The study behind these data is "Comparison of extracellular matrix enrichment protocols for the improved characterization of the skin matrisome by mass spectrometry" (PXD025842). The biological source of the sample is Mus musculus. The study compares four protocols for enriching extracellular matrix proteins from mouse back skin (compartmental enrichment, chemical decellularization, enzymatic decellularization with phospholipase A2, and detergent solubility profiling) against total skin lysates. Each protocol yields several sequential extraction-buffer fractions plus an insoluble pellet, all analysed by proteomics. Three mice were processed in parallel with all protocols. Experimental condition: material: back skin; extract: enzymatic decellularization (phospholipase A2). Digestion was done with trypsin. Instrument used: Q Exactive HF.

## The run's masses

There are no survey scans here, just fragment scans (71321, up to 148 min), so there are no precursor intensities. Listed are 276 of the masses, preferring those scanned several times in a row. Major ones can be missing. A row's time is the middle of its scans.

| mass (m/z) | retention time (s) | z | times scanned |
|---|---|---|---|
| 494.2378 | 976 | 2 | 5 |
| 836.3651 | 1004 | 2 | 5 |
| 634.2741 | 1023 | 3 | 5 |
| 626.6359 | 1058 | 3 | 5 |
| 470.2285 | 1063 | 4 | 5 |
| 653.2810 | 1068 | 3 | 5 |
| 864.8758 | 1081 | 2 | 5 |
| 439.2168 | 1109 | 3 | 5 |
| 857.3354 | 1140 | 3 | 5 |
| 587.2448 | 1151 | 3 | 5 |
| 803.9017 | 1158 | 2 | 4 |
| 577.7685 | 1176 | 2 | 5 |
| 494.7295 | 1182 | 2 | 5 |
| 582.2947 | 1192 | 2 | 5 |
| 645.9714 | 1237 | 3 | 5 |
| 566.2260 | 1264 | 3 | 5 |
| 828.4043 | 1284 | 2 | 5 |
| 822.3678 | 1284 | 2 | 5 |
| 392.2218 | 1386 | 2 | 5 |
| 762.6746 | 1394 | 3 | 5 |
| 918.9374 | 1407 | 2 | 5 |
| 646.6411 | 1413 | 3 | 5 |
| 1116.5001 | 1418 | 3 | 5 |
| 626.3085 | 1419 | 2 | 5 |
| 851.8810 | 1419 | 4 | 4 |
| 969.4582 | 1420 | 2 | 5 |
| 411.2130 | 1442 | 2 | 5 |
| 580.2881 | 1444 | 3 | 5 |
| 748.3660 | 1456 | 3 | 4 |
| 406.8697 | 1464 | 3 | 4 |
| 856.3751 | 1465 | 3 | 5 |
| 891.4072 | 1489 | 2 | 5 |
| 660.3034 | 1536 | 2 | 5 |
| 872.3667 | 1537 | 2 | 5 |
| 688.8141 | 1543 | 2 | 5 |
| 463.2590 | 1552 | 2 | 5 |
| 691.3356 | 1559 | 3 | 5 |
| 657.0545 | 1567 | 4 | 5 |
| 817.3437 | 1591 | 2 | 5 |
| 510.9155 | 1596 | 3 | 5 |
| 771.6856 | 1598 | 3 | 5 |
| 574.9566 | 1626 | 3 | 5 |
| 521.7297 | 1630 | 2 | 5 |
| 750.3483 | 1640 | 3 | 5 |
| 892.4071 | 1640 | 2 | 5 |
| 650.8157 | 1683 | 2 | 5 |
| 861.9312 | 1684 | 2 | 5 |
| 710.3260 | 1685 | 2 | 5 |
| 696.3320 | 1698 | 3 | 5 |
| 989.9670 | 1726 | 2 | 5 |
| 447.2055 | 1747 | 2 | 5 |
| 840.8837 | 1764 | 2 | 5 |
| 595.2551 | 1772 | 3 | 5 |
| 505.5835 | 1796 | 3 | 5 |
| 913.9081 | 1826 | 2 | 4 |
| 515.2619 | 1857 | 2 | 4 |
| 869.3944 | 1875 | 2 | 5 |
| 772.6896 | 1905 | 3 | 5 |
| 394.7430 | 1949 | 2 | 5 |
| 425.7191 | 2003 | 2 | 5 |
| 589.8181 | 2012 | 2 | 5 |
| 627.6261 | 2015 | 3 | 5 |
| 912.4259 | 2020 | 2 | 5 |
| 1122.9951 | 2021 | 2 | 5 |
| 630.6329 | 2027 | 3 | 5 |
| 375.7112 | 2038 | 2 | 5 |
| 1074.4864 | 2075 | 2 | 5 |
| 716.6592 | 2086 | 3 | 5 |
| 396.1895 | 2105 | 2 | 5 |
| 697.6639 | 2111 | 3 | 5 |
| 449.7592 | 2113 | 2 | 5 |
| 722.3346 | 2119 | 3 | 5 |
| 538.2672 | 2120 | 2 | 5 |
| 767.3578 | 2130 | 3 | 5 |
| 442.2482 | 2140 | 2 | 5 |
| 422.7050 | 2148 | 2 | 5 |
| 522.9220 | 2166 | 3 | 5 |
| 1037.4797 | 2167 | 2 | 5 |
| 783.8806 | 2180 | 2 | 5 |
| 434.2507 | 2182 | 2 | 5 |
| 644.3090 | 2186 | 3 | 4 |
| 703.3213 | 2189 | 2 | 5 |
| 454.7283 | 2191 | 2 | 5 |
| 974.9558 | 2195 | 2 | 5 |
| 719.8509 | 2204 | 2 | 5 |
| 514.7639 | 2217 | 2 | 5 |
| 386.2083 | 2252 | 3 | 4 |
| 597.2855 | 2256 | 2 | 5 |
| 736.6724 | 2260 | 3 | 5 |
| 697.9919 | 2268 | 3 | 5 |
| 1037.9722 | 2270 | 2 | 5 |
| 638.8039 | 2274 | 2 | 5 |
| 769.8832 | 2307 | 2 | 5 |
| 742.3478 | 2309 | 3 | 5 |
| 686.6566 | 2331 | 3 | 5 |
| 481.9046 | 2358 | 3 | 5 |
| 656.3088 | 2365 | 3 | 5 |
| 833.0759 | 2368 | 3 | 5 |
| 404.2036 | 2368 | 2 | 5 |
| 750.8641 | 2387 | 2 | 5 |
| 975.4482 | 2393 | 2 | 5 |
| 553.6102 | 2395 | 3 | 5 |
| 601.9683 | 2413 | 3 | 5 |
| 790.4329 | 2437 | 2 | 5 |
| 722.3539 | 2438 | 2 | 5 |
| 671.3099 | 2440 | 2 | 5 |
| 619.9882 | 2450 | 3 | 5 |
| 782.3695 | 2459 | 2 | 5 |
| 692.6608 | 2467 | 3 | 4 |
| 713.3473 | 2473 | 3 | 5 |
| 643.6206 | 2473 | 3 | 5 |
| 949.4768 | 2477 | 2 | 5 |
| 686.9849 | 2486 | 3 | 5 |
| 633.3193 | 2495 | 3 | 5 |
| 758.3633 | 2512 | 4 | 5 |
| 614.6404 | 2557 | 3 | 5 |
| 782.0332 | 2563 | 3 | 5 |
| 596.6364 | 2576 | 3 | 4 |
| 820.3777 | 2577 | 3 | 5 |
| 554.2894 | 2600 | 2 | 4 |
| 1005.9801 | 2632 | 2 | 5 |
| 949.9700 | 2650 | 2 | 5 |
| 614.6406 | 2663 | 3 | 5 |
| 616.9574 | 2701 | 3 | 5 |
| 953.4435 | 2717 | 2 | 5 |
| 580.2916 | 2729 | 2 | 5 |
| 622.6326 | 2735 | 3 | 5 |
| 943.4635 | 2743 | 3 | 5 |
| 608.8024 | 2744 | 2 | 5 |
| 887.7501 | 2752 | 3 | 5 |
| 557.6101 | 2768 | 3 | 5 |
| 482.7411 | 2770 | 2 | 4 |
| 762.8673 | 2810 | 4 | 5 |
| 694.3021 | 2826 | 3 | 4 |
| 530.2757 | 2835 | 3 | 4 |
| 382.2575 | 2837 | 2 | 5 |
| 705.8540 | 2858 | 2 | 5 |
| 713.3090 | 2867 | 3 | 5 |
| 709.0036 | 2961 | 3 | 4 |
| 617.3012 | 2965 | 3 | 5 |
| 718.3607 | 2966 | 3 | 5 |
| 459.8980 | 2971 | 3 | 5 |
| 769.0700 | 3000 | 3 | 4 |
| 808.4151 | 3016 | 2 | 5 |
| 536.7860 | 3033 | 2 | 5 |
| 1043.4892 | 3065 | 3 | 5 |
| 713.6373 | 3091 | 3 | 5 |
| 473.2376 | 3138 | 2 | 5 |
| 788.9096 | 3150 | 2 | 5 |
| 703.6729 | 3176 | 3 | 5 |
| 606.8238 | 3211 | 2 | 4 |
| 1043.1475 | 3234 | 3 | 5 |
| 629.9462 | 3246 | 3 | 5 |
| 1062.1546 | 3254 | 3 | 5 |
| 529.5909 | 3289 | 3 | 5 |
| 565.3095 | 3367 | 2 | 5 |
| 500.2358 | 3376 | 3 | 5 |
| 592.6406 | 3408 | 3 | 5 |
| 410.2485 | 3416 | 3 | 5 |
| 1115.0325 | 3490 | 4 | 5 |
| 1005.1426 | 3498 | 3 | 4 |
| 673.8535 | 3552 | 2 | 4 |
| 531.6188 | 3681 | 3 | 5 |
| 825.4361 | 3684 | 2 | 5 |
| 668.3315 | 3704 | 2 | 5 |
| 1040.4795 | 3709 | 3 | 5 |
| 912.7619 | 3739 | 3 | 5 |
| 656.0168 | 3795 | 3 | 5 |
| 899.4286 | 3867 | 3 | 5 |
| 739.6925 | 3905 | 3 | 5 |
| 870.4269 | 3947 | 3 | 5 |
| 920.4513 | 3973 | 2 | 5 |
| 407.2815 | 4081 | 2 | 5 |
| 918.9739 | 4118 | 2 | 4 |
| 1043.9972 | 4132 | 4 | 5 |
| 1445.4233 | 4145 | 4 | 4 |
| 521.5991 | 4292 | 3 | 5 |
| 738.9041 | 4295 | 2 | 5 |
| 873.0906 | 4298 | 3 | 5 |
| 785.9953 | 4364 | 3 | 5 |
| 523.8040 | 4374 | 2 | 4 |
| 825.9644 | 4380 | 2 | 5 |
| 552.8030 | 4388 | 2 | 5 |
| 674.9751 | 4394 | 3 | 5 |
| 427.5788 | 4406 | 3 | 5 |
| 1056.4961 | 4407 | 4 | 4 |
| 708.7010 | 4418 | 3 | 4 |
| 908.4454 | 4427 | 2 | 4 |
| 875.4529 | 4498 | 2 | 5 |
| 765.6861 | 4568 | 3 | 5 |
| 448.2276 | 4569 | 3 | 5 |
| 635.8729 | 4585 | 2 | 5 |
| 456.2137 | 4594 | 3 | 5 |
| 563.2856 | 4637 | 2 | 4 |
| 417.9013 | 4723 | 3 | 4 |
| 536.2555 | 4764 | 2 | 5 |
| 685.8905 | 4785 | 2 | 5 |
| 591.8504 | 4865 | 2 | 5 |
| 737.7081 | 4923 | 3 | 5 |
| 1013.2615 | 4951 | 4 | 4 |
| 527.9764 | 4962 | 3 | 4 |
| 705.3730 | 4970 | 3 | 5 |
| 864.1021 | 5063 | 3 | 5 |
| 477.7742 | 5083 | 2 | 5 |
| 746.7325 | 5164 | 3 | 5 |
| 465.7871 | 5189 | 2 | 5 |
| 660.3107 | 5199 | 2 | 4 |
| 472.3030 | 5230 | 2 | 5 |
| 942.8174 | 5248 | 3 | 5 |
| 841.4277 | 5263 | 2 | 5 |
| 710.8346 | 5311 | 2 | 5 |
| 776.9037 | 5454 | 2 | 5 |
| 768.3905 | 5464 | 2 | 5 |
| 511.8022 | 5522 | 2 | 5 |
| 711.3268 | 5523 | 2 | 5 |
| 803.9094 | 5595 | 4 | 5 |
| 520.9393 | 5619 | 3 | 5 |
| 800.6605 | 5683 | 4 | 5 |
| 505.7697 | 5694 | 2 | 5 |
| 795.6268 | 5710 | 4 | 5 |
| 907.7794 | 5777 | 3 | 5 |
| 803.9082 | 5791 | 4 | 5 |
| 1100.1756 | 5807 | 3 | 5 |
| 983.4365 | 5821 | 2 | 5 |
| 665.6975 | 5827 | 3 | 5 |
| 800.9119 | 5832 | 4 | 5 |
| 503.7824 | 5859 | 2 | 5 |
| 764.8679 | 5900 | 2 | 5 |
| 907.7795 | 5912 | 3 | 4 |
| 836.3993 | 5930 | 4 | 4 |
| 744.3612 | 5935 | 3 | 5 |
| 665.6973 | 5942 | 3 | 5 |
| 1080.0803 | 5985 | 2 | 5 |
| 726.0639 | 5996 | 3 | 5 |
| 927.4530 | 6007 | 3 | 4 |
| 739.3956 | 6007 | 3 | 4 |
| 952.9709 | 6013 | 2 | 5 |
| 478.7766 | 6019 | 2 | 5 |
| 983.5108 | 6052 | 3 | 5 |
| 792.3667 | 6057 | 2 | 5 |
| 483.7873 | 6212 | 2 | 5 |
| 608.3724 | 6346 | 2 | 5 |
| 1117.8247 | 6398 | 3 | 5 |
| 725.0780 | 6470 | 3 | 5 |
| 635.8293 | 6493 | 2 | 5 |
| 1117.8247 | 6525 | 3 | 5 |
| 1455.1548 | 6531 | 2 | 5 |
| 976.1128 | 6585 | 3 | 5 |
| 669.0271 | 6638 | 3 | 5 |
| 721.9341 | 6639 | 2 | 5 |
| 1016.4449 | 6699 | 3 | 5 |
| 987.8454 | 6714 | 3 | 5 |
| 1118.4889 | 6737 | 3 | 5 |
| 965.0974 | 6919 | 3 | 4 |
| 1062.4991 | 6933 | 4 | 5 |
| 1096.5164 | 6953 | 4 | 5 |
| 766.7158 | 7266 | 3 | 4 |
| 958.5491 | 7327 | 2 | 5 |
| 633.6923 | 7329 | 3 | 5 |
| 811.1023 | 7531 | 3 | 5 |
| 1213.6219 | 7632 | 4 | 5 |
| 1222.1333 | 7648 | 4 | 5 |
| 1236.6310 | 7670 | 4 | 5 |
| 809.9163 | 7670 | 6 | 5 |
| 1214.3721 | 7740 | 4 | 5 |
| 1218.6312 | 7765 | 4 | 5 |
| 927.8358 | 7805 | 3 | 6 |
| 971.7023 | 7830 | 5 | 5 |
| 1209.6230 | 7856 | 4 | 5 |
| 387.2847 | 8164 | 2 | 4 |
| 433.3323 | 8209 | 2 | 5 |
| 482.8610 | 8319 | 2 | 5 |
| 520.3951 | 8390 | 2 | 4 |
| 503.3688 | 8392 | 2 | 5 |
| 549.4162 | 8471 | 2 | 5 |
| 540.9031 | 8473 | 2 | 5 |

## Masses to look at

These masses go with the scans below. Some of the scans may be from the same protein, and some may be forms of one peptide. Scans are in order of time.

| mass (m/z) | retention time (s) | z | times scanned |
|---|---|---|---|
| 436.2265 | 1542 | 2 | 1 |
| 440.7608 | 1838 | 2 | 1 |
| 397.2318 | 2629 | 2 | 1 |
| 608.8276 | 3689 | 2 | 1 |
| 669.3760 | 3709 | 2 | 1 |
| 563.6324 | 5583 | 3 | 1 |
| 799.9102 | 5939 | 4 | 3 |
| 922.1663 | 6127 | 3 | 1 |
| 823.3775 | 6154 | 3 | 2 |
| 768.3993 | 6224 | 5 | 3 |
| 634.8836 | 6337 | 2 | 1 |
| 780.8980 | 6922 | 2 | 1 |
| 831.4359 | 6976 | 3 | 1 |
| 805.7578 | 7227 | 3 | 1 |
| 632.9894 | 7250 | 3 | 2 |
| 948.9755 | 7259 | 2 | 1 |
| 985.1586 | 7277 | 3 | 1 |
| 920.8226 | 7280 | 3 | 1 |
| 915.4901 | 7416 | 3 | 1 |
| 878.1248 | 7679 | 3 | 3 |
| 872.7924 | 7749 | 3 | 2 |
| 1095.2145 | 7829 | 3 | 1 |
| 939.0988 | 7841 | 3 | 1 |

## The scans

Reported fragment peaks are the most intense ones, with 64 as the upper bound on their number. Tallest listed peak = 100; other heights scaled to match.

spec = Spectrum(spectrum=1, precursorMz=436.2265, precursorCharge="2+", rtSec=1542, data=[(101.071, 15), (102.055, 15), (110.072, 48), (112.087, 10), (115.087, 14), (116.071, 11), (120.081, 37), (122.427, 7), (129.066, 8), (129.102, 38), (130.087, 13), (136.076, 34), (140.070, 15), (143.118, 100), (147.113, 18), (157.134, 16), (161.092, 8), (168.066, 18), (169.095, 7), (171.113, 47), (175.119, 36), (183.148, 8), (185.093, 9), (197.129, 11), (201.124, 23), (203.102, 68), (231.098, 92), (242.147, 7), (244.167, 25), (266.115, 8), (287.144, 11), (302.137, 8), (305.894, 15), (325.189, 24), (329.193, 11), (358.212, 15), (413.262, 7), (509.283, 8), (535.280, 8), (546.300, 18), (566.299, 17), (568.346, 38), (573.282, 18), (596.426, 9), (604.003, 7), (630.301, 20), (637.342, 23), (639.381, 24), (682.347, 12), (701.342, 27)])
Call: GLAGPM(+15.99)GPR
Confidence: firm, 99%
Peaks accounted for: immonium R-17 = 112.087, a2 = 143.118, b2 = 171.113, y1 = 175.119, b3 = 242.147, y5^2 = 287.144, y3 = 329.193, y5-64 = 509.283, y5 = 573.282, y6 = 630.301, y7-64 = 637.342, y7 = 701.342

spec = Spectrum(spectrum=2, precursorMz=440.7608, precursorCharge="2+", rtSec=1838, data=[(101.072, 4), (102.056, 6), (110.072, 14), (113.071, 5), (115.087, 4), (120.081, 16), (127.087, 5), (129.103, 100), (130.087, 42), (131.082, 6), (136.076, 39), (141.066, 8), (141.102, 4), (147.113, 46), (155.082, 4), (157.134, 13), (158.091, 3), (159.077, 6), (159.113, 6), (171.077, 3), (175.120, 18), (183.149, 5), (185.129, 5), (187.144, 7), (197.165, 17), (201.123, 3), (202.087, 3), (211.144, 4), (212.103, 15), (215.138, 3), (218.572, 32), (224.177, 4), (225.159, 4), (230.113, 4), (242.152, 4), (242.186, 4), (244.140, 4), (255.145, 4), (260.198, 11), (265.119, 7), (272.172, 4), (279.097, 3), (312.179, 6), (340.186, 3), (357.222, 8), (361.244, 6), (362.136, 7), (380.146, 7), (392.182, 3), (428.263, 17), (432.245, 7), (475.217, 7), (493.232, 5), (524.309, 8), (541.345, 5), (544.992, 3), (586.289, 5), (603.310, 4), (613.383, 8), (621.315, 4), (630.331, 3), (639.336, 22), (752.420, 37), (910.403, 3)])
Call: KLN(+0.98)YTLK
Confidence: firm, 99%
Peaks accounted for: y1-18 = 129.103, y1-17 = 130.087, immonium Y = 136.076, y1 = 147.113, b2-18 = 224.177, b2-17 = 225.159, b2 = 242.186, y2 = 260.198, b3-17 = 340.186, y3 = 361.244, int(N(+0.98)YT-18) = 362.136, int(N(+0.98)YT) = 380.146, int(LN(+0.98)Y) = 392.182, p-17^2 = 432.245, int(LN(+0.98)YT) = 493.232, y4 = 524.309, b5-18 = 603.310, y5 = 639.336, y6 = 752.420

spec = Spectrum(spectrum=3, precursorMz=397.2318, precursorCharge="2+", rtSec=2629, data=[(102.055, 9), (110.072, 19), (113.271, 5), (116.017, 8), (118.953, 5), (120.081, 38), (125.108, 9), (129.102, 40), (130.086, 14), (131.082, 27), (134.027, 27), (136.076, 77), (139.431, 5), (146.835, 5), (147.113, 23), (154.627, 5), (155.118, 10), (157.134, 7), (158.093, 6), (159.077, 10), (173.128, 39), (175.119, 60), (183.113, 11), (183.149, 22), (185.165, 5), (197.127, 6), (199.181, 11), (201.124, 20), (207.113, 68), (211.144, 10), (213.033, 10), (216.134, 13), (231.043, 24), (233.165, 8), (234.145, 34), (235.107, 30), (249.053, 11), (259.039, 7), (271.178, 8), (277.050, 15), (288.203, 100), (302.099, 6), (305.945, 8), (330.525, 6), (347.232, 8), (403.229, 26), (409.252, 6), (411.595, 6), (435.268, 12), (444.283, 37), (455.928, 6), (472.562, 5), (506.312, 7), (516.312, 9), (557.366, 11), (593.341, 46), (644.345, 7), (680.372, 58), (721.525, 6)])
Call: LSSAFIR
Confidence: firm, 99%
Peaks accounted for: immonium F = 120.081, y1-17 = 158.093, a2 = 173.128, y1 = 175.119, b2-18 = 183.113, b2 = 201.124, y2-17 = 271.178, y2 = 288.203, y3 = 435.268, y4 = 506.312, y5 = 593.341, y6 = 680.372

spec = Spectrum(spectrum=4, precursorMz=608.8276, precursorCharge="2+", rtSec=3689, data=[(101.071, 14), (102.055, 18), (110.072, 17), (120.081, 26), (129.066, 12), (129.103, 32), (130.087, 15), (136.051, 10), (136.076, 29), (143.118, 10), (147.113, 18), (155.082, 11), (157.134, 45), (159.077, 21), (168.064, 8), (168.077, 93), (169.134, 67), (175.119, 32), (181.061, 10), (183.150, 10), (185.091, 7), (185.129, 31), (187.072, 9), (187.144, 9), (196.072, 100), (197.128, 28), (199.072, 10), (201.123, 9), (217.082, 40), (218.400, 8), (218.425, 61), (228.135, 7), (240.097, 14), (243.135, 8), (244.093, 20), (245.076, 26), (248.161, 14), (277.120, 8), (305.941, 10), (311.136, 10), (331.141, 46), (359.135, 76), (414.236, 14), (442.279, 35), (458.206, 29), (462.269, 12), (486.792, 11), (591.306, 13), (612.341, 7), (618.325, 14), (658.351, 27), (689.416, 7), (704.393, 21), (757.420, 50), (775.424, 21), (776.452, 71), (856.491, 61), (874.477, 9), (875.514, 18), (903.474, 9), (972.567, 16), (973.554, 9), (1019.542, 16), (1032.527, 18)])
Call: DEPVSTNLLTK
Confidence: firm, 99%
Peaks accounted for: immonium E = 102.055, y1-18 = 129.103, y1-17 = 130.087, y1 = 147.113, a2 = 217.082, b2 = 245.076, y2 = 248.161, y9^2 = 486.792, y6 = 689.416, y7 = 776.452, y8 = 875.514, y9 = 972.567

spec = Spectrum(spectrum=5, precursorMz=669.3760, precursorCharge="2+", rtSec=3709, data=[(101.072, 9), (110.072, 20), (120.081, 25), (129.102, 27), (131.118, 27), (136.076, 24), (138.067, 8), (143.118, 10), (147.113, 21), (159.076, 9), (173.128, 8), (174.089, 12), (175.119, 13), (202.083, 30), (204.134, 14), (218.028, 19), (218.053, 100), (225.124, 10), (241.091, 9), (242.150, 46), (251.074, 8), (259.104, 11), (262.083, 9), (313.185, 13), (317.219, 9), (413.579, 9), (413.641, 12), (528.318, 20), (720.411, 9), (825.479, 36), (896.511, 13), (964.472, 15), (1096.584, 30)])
Call: LQAEAPSLGPGLGK
Confidence: firm, 99%
Peaks accounted for: immonium Q = 101.072, y1-18 = 129.102, y1 = 147.113, y2 = 204.134, b2-17 = 225.124, b2 = 242.150, b3 = 313.185, y3 = 317.219, y6 = 528.318, y9 = 825.479, y10 = 896.511, y12 = 1096.584

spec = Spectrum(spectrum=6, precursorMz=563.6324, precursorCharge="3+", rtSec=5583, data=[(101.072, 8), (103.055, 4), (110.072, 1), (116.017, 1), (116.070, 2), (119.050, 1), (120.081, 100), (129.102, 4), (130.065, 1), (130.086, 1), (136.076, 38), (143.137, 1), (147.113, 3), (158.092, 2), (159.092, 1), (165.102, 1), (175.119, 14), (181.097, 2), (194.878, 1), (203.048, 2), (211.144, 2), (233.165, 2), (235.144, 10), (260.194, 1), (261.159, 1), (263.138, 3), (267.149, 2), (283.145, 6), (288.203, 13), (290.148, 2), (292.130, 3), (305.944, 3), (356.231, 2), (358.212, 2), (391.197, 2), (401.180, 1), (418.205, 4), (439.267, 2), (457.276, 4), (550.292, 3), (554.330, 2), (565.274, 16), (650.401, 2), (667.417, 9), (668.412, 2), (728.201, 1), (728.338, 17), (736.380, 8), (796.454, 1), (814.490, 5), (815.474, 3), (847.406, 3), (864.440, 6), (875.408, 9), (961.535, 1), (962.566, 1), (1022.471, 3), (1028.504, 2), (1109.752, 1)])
Call: KQVTPLFFYFQN(+0.98)R
Confidence: firm, 98%
Peaks accounted for: immonium Q = 101.072, b2-18^2 = 120.081, immonium Y = 136.076, y1-17 = 158.092, y1 = 175.119, int(PL) = 211.144, int(LF-28) = 233.165, int(LF) = 261.159, y4^2 = 283.145, y2 = 290.148, b3 = 356.231, int(PLF) = 358.212, y3-17 = 401.180, y3 = 418.205, b4-18 = 439.267, b4 = 457.276, b5 = 554.330, y4 = 565.274, b6 = 667.417, y5 = 728.338, b7 = 814.490, y6 = 875.408, y7 = 1022.471

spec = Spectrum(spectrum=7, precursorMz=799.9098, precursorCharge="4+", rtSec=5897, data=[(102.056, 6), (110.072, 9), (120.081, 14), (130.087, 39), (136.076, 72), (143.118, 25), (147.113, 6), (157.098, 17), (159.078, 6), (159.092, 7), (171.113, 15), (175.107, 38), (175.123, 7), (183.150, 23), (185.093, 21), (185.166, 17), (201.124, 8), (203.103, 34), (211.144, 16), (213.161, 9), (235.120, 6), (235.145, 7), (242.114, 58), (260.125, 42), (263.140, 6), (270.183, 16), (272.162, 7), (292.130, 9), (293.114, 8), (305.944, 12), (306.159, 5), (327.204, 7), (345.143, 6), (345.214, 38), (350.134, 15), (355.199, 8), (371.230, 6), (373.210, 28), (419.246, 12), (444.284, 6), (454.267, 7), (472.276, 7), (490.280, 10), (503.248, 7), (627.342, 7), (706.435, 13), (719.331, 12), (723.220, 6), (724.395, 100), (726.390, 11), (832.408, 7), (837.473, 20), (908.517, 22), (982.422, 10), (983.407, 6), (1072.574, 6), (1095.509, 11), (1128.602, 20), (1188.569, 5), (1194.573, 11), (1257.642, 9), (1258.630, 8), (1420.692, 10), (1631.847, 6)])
Call: TTGIVLDSGDGVTHNVPIYEGYALPHAIMR
Confidence: firm, 99%
Peaks accounted for: immonium E = 102.056, immonium H = 110.072, immonium Y = 136.076, int(GI-28) = 143.118, int(GV) = 157.098, int(TG) = 159.078, int(GI) = 171.113, a2 = 175.107, int(PI-28) = 183.150, b2-18 = 185.093, int(IV-28) = 185.166, int(VT) = 201.124, b2 = 203.103, int(PI) = 211.144, int(IV) = 213.161, int(PH) = 235.120, b3-18 = 242.114, b3 = 260.125, int(GIV) = 270.183, int(TGI) = 272.162, int(GYA) = 292.130, int(YE) = 293.114, y2 = 306.159, a4 = 345.214, int(YEG) = 350.134, b4-18 = 355.199, int(TGIV) = 371.230, b4 = 373.210, y3 = 419.246, a5 = 444.284, b5-18 = 454.267, b5 = 472.276, y4 = 490.280, int(PIYE) = 503.248, y5 = 627.342, y6 = 724.395, b17^2 = 832.408, y7 = 837.473, y8 = 908.517, y10 = 1128.602, y11 = 1257.642, y12 = 1420.692

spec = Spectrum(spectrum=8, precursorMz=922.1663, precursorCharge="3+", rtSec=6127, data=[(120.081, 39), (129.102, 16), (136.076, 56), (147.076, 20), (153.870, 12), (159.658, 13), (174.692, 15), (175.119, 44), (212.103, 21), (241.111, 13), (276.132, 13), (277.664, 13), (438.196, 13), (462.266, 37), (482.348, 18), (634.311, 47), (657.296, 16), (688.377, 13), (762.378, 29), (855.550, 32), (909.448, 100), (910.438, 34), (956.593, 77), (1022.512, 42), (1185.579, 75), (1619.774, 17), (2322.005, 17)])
Call: VILRPYLTPNNQGLYIFQGN(+0.98)STVR
Confidence: good, 90%
Peaks accounted for: immonium F = 120.081, immonium Y = 136.076, y1 = 175.119, int(PN) = 212.103, int(FQ) = 276.132, y4 = 462.266, b4 = 482.348, y6 = 634.311, y7 = 762.378, b7 = 855.550, y8 = 909.448, b8 = 956.593, y9 = 1022.512, y10 = 1185.579

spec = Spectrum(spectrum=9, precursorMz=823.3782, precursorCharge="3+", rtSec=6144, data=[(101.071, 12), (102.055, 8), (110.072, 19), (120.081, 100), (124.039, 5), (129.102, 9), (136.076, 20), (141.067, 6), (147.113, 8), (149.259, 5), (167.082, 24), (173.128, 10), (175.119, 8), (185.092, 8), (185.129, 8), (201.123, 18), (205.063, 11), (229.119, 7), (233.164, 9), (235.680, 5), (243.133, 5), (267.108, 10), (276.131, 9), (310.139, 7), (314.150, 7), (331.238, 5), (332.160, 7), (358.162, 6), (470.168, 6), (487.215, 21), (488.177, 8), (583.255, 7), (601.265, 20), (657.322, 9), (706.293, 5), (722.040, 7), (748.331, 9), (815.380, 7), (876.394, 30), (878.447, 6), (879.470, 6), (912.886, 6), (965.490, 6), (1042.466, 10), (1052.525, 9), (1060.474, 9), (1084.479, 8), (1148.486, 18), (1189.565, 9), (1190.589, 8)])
Call: C(+57.02)PETLFQPSFIGM(+15.99)ESAGIHETT
Confidence: good, 90%
Peaks accounted for: immonium Q = 101.071, y1-18 = 102.055, immonium H = 110.072, immonium F = 120.081, int(PS-18) = 167.082, int(PS) = 185.092, int(GM(+15.99)) = 205.063, int(HE) = 267.108, int(FQ) = 276.131, int(PSF-18) = 314.150, int(PSF) = 332.160, b4-18 = 470.168, y4 = 487.215, b4 = 488.177, b5-18 = 583.255, b5 = 601.265, y6 = 657.322, b6 = 748.331, y8 = 815.380, b7 = 876.394, b9-18 = 1042.466, b9 = 1060.474, y11 = 1148.486

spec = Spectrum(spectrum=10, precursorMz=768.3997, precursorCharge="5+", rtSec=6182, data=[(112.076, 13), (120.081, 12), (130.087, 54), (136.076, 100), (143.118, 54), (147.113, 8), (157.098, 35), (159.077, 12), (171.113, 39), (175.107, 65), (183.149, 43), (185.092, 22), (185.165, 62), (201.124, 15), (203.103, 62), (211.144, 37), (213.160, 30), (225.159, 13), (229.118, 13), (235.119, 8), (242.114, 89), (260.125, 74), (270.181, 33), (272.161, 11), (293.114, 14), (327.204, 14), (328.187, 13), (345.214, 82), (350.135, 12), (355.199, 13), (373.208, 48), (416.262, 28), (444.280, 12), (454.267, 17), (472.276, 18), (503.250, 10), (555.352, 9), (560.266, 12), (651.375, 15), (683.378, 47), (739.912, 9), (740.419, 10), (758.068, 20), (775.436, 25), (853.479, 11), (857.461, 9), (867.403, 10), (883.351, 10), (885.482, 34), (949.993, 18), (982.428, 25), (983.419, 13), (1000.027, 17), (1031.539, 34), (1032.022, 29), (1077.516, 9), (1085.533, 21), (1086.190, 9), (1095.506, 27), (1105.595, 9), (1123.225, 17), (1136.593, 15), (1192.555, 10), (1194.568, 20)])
Relative to scan 7, this peptide measures about 641.35 Da heavier. Recurring here: that scan's b2, b3, b4 and b5.
Call: TTGIVLDSGDGVTHNVPIYEGYALPHAIM(+15.99)RLDLAGR
Confidence: good, 90%
Peaks accounted for: immonium Y = 136.076, int(GI-28) = 143.118, int(GV) = 157.098, int(TG) = 159.077, int(GI) = 171.113, a2 = 175.107, int(PI-28) = 183.149, b2-18 = 185.092, int(IV-28) = 185.165, int(VT) = 201.124, b2 = 203.103, int(PI) = 211.144, int(IV) = 213.160, int(LD) = 229.118, int(PH) = 235.119, b3-18 = 242.114, b3 = 260.125, int(GIV) = 270.181, int(TGI) = 272.161, int(YE) = 293.114, int(VLD) = 328.187, a4 = 345.214, int(YEG) = 350.135, b4-18 = 355.199, b4 = 373.208, y4 = 416.262, a5 = 444.280, b5-18 = 454.267, b5 = 472.276, int(PIYE) = 503.250, y12-64^2 = 651.375, y12^2 = 683.378, y13^2 = 739.912, y13^2 iso1 = 740.419, y20^3 = 758.068, y14^2 = 775.436, y16-64^2 = 853.479, y16^2 = 885.482, y17^2 = 949.993, y18^2 = 1031.539, y20^2 = 1136.593

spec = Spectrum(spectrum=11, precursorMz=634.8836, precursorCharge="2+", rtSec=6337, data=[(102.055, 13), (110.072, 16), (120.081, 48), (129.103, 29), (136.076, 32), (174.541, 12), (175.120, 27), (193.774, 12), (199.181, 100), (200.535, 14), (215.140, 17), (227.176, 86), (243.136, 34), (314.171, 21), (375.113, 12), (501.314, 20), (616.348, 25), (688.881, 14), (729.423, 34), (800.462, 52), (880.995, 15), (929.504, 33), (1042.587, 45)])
Call: LLLEALDVNIR
Confidence: firm, 99%
Peaks accounted for: immonium E = 102.055, y1 = 175.120, a2 = 199.181, int(LE-28) = 215.140, b2 = 227.176, int(LE) = 243.136, int(LEA) = 314.171, y4 = 501.314, y5 = 616.348, y6 = 729.423, y7 = 800.462, y8 = 929.504, y9 = 1042.587

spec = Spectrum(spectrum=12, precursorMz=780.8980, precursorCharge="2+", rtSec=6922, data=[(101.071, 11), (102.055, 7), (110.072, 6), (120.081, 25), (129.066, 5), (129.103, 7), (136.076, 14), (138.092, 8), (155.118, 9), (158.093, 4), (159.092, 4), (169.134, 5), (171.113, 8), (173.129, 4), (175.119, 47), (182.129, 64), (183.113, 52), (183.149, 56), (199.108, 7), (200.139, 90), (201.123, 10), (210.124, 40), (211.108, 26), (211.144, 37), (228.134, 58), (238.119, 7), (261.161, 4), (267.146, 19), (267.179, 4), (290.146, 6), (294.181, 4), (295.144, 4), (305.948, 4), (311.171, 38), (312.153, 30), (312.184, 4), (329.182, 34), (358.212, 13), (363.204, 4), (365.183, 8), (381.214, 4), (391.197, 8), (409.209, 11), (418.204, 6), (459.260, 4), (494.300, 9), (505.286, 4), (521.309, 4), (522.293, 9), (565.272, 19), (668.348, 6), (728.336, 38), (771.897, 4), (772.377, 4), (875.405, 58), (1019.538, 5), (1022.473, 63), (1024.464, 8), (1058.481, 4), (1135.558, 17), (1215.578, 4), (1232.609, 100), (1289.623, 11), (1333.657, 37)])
Against scan 6, this peptide measures about 128.09 Da lighter. The peaks in common include that scan's y1, y2, y3, y4, y5, y6 and y7. Shifted by that mass: scan 6's b3 to 228.134 (b2 here), b4 to 329.182 (b3 here).
Call: QVTPLFFYFQN(+0.98)R
Confidence: firm, 99%
Peaks accounted for: a1 = 101.071, immonium F = 120.081, immonium Y = 136.076, y1-17 = 158.093, int(TP-28) = 171.113, int(VT-28) = 173.129, y1 = 175.119, int(VT-18) = 183.113, int(PL-28) = 183.149, int(TP) = 199.108, a2 = 200.139, int(VT) = 201.123, b2-18 = 210.124, b2-17 = 211.108, int(PL) = 211.144, b2 = 228.134, int(LF) = 261.161, y2 = 290.146, int(FF) = 295.144, b3-18 = 311.171, b3-17 = 312.153, b3 = 329.182, int(PLF) = 358.212, b4-17 = 409.209, y3 = 418.204, int(TPLF) = 459.260, b5-18 = 521.309, b5-17 = 522.293, y4 = 565.272, int(PLFFY) = 668.348, y5 = 728.336, p-18^2 = 771.897, p-17^2 = 772.377, y6 = 875.405, y7 = 1022.473, y8 = 1135.558, y9-17 = 1215.578, y9 = 1232.609, y10 = 1333.657

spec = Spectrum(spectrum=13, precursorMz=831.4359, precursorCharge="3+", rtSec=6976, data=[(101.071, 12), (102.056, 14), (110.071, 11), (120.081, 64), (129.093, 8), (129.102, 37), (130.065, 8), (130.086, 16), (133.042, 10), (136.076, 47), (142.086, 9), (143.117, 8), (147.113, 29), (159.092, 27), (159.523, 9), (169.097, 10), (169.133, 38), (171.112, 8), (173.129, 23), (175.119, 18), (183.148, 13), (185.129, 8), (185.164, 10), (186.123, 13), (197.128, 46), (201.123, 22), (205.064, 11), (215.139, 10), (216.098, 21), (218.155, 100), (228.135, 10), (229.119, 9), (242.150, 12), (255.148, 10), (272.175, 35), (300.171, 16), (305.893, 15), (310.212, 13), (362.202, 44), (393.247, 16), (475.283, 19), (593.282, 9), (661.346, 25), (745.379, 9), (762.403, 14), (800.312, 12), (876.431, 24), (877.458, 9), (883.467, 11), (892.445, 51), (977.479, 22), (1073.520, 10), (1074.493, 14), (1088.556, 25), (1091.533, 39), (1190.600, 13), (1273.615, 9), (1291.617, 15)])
Call: WILQM(+15.99)GFPVITVNTNTGEISQK
Confidence: firm, 99%
Peaks accounted for: immonium Q = 101.071, immonium E = 102.056, immonium F = 120.081, y1-18 = 129.102, y1-17 = 130.086, y1 = 147.113, immonium W = 159.092, int(PV-28) = 169.133, int(TV-28) = 173.129, int(PV) = 197.128, int(TV) = 201.123, int(M(+15.99)G) = 205.064, int(IT) = 215.139, int(NT) = 216.098, int(LQ) = 242.150, a2 = 272.175, b2 = 300.171, int(PVI) = 310.212, y3 = 362.202, y4 = 475.283, y6 = 661.346, b6 = 745.379, y7 = 762.403, y8 = 876.431, b7 = 892.445, y9 = 977.479, y10-18 = 1073.520, y10-17 = 1074.493, b9 = 1088.556, y10 = 1091.533, y11 = 1190.600, y12-18 = 1273.615

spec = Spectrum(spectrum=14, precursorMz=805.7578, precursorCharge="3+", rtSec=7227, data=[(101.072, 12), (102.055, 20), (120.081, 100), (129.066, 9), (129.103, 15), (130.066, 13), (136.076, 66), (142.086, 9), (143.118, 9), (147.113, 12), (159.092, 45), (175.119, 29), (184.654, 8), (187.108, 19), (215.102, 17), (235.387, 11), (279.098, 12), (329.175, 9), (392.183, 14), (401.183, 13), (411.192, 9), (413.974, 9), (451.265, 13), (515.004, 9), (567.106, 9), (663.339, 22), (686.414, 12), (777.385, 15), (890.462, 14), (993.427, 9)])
Call: DVWILNRYLSYTLNPDYIR with an M+1 precursor
Confidence: good, 90%
Peaks accounted for: immonium Y = 136.076, immonium W = 159.092, y1 = 175.119, a2 = 187.108, b2 = 215.102, int(DY) = 279.098, int(DYI) = 392.183, b3 = 401.183, y3 = 451.265, y5 = 663.339, y6 = 777.385, y7 = 890.462

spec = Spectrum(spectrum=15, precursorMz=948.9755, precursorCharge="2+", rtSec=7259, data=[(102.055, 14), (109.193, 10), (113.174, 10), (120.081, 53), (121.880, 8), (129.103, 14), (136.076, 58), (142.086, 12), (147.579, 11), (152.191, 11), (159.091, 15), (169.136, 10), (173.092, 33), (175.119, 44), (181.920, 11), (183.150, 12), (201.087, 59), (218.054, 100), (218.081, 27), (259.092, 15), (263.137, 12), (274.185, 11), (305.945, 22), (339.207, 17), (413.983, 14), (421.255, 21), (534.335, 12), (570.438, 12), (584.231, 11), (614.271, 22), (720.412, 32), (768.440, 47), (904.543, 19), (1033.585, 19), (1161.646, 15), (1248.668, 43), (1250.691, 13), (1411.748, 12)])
Call: AELDGYSQEAIWLFVR
Confidence: firm, 99%
Peaks accounted for: immonium E = 102.055, immonium F = 120.081, immonium Y = 136.076, immonium W = 159.091, a2 = 173.092, y1 = 175.119, b2 = 201.087, y2 = 274.185, y3 = 421.255, y4 = 534.335, y5 = 720.412, y7 = 904.543, y8 = 1033.585, y9 = 1161.646, y10 = 1248.668, y11 = 1411.748

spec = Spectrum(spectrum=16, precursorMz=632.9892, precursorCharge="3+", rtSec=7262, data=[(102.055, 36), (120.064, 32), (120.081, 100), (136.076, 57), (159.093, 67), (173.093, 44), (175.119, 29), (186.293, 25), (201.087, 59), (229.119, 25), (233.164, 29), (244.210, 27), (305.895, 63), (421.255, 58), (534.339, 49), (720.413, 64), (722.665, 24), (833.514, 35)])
The same neutral mass as scan 15, at another charge and at about the same time. The peaks in common include that scan's b2, y1, y3, y4 and y5.
Call: AELDGYSQEAIWLFVR
Confidence: good, 90%
Peaks accounted for: immonium E = 102.055, immonium F = 120.081, immonium Y = 136.076, immonium W = 159.093, a2 = 173.093, y1 = 175.119, b2 = 201.087, int(LD) = 229.119, y3 = 421.255, y4 = 534.339, y5 = 720.413

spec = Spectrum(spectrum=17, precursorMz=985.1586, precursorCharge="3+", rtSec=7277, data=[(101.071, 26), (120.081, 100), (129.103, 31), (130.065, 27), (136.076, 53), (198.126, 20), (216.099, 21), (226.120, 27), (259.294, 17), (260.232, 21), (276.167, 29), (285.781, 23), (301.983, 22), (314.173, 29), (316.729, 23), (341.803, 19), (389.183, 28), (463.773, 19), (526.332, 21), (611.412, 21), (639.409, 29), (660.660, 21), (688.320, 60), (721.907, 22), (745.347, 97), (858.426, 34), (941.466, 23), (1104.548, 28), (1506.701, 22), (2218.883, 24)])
Call: VLAELLPQYLDQSC(+57.02)FAVM(+15.99)LGGPEETR with an M+1 precursor
Confidence: good, 90%
Peaks accounted for: immonium Q = 101.071, immonium F = 120.081, immonium Y = 136.076, int(QS) = 216.099, int(PQ) = 226.120, y2 = 276.167, int(LAE) = 314.173, int(PQY) = 389.183, b5 = 526.332, a6 = 611.412, b6 = 639.409, y6 = 688.320, y7 = 745.347, y8 = 858.426, y9-64 = 941.466, y10 = 1104.548

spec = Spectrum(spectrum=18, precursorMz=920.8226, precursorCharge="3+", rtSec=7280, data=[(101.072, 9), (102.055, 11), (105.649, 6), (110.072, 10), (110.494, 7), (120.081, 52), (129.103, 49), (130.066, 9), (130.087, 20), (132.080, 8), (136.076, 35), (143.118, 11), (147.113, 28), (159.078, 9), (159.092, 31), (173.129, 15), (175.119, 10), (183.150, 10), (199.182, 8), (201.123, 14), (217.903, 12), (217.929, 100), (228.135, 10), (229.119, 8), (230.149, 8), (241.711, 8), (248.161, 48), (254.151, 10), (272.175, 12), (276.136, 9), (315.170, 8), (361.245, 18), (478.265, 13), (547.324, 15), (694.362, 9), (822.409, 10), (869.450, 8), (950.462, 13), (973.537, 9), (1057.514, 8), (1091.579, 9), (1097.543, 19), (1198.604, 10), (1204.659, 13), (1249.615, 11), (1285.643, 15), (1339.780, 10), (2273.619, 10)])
Call: KYSVWIGGSILASLSTFQQM(+15.99)WITK
Confidence: firm, 99%
Peaks accounted for: immonium Q = 101.072, immonium F = 120.081, y1-18 = 129.103, y1-17 = 130.087, immonium Y = 136.076, y1 = 147.113, int(AS) = 159.078, immonium W = 159.092, int(SI-28) = 173.129, int(SI) = 201.123, int(IGG) = 228.135, y2-18 = 230.149, y2 = 248.161, int(FQ) = 276.136, y3 = 361.245, b4 = 478.265, y4 = 547.324, y5 = 694.362, y6 = 822.409, y7 = 950.462, b10 = 1091.579, y8 = 1097.543, y9 = 1198.604, b11 = 1204.659, y10 = 1285.643

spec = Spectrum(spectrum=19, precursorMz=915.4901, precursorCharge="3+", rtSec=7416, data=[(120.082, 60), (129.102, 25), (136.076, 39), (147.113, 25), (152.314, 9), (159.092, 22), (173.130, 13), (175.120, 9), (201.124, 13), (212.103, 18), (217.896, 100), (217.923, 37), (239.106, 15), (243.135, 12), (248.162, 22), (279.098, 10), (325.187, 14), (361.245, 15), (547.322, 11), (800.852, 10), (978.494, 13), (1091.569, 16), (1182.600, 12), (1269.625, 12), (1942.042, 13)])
Against scan 18, this peptide measures about 16.00 Da lighter. The peaks in common include scan 18's b10, y1, y2, y3 and y4. Moved by the same mass: scan 18's y9 to 1182.600, y10 to 1269.625.
Call: KYSVWIGGSILASLSTFQQMWITK
Confidence: good, 90%
Peaks accounted for: immonium F = 120.082, y1-18 = 129.102, immonium Y = 136.076, y1 = 147.113, immonium W = 159.092, int(SI-28) = 173.130, int(SI) = 201.124, y2 = 248.162, y3 = 361.245, y4 = 547.322, b9 = 978.494, b10 = 1091.569, y9 = 1182.600, y10 = 1269.625

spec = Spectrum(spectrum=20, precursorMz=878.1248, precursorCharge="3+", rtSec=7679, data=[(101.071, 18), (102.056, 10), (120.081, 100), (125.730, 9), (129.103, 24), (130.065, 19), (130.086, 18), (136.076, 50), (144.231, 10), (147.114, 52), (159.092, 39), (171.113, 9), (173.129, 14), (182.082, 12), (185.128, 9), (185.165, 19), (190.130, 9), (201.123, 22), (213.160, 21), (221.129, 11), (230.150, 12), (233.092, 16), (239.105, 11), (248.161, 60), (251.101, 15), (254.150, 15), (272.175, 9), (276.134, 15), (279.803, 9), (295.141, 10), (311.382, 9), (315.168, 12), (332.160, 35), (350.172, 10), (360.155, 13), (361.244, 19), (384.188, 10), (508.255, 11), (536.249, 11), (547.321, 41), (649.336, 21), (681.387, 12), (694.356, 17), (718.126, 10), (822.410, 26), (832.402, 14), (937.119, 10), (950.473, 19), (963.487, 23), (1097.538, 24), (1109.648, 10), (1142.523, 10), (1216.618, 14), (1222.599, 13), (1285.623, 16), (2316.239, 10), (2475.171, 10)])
Relative to scan 18, this peptide measures about 128.09 Da lighter. The peaks in common include that scan's y2, y3, y4, y5, y6, y7, y8 and y10. Moved by the same mass: scan 18's b4 to 350.172 (b3 here), b10 to 963.487 (b9 here).
Call: YSVWIGGSILASLSTFQQM(+15.99)WITK
Confidence: firm, 99%
Peaks accounted for: immonium Q = 101.071, immonium F = 120.081, y1-18 = 129.103, y1-17 = 130.086, immonium Y = 136.076, y1 = 147.114, immonium W = 159.092, int(IG) = 171.113, int(SI-28) = 173.129, int(LA) = 185.128, int(SI) = 201.123, y2-18 = 230.150, b2-18 = 233.092, y2 = 248.161, b2 = 251.101, int(FQ) = 276.134, int(IGGS) = 315.168, b3-18 = 332.160, b3 = 350.172, y3 = 361.244, a4 = 508.255, b4 = 536.249, y4 = 547.321, b5 = 649.336, y5 = 694.356, y6 = 822.410, b8-18 = 832.402, y7 = 950.473, b9 = 963.487, y8 = 1097.538, b12-18 = 1216.618, y10 = 1285.623

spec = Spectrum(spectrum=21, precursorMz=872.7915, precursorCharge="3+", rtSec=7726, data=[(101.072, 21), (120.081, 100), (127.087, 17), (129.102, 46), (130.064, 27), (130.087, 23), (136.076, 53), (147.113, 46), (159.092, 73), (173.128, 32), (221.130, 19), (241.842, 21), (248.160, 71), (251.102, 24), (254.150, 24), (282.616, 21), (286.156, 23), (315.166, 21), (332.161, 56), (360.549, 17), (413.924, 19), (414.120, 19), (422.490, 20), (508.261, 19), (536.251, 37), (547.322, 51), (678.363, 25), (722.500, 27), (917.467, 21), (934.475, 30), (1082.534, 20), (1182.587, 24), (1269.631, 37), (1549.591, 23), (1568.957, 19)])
Relative to scan 20, the neutral mass is about 16.00 Da lighter. Recurring here: that scan's b2, b4, y1, y2 and y4. Moved by the same mass: scan 20's y5 to 678.363, y7 to 934.475, y10 to 1269.631.
Call: YSVWIGGSILASLSTFQQMWITK
Confidence: good, 90%
Peaks accounted for: immonium Q = 101.072, immonium F = 120.081, y1-18 = 129.102, y1-17 = 130.087, immonium Y = 136.076, y1 = 147.113, immonium W = 159.092, y2 = 248.160, b2 = 251.102, int(VW) = 286.156, int(IGGS) = 315.166, b3-18 = 332.161, b4 = 536.251, y4 = 547.322, y5 = 678.363, y7-17 = 917.467, y7 = 934.475, y9 = 1182.587, y10 = 1269.631

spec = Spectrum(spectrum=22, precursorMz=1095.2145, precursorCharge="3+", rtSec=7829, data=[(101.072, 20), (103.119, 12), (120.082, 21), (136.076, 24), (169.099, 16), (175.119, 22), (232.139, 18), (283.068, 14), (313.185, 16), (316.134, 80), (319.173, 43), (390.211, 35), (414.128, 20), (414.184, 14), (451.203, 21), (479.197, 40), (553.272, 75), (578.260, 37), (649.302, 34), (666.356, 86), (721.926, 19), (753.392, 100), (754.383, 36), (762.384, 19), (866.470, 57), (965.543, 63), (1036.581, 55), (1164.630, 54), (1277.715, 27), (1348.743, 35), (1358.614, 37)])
Call: MTQIM(+15.99)FETFNVPAM(+15.99)YVAIQAVLSLYASGR
Confidence: tentative, 55%
Other possibilities: M(+15.99)TQIMFETFNVPAM(+15.99)YVAIQAVLSLYASGR [speculative, 35%]; M(+15.99)TQIM(+15.99)FETFNVPAMYVAIQAVLSLYASGR [speculative, 10%]
Peaks accounted for (best match): immonium Q = 101.072, immonium F = 120.082, immonium Y = 136.076, int(PA) = 169.099, y1 = 175.119, y2 = 232.139, int(AIQ) = 313.185, int(PAM(+15.99)) = 316.134, y3 = 319.173, y4 = 390.211, int(PAM(+15.99)Y) = 479.197, y5 = 553.272, int(PAM(+15.99)YVA) = 649.302, y6 = 666.356, y7 = 753.392, y8 = 866.470, y9 = 965.543, y10 = 1036.581, y11 = 1164.630, y12 = 1277.715, y13 = 1348.743, b11 = 1358.614

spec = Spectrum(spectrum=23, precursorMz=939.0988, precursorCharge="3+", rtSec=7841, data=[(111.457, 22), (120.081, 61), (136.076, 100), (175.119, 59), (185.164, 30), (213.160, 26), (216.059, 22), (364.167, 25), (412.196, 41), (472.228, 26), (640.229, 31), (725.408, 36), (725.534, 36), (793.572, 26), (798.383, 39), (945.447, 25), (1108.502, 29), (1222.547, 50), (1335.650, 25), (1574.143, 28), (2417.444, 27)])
Call: EAEYM(+15.99)PWQAALSSLNYFTLM(+15.99)FDR
Confidence: good, 90%
Peaks accounted for: immonium F = 120.081, immonium Y = 136.076, y1 = 175.119, int(PWQ) = 412.196, b5 = 640.229, y6 = 798.383, y7 = 945.447, y8 = 1108.502, y9 = 1222.547, y10 = 1335.650

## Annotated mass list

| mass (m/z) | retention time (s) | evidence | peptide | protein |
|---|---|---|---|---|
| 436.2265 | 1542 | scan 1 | GLAGPM(+15.99)GPR | Col17a1 |
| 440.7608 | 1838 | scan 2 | KLN(+0.98)YTLK | Anpep |
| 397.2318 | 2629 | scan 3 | LSSAFIR | Aldh3b2 (or a close relative) |
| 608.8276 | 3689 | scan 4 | DEPVSTNLLTK | Aldh3b2 (or a close relative) |
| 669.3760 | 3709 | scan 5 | LQAEAPSLGPGLGK | Col17a1 |
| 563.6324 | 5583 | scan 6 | KQVTPLFFYFQN(+0.98)R | Anpep |
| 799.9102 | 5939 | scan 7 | TTGIVLDSGDGVTHNVPIYEGYALPHAIMR | Acta1 (or a close relative) |
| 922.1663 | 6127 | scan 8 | VILRPYLTPNNQGLYIFQGN(+0.98)STVR | Anpep |
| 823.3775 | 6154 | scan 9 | C(+57.02)PETLFQPSFIGM(+15.99)ESAGIHETT | Acta1 (or a close relative) |
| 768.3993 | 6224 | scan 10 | TTGIVLDSGDGVTHNVPIYEGYALPHAIM(+15.99)RLDLAGR | Acta1 (or a close relative) |
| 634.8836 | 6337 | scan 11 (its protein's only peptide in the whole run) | LLLEALDVNIR | Bbox1 (rests on one peptide) |
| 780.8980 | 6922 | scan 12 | QVTPLFFYFQN(+0.98)R | Anpep |
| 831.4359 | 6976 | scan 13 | WILQM(+15.99)GFPVITVNTNTGEISQK | Anpep |
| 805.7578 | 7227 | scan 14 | DVWILNRYLSYTLNPDYIR with an M+1 precursor | Anpep |
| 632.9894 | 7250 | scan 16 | AELDGYSQEAIWLFVR | Col17a1 |
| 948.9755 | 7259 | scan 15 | AELDGYSQEAIWLFVR | Col17a1 |
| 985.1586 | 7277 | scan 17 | VLAELLPQYLDQSC(+57.02)FAVM(+15.99)LGGPEETR with an M+1 precursor | Aldh3b2 |
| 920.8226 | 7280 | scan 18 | KYSVWIGGSILASLSTFQQM(+15.99)WITK | Acta1 |
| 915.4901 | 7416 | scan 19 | KYSVWIGGSILASLSTFQQMWITK | Acta1 |
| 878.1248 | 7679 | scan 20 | YSVWIGGSILASLSTFQQM(+15.99)WITK | Acta1 |
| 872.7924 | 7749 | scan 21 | YSVWIGGSILASLSTFQQMWITK | Acta1 |
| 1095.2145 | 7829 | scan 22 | MTQIM(+15.99)FETFNVPAM(+15.99)YVAIQAVLSLYASGR (site uncertain) | Acta1 (or a close relative) |
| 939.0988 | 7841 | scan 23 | EAEYM(+15.99)PWQAALSSLNYFTLM(+15.99)FDR | Anpep |

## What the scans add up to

- Scans 1, 5, 15 and 16: 3 peptides of Collagen alpha-1(XVII) chain (Col17a1, Q07563). These scans cover residues 531-560 and 631-639 of its 1470 residues.
- Scans 2, 6, 8, 12, 13, 14 and 23: 7 peptides of Aminopeptidase N (Anpep, P97449). These scans cover residues 87-110, 126-132, 543-564, 688-710, 723-735 and 836-854 of its 966 residues.
- Scans 3, 4 and 17: 3 peptides of Aldehyde dehydrogenase family 3 member B2 (Aldh3b2, E9Q3E1). These scans cover residues 97-114 and 162-187 of its 479 residues. 2 of the peptides could also come from a close relative.
- Scans 7, 9, 10, 18, 19, 20, 21 and 22: 6 peptides of Actin, alpha skeletal muscle (Acta1, P68134). These scans cover residues 121-185, 259-280 and 338-361 of its 377 residues. 4 of the peptides could also come from a close relative.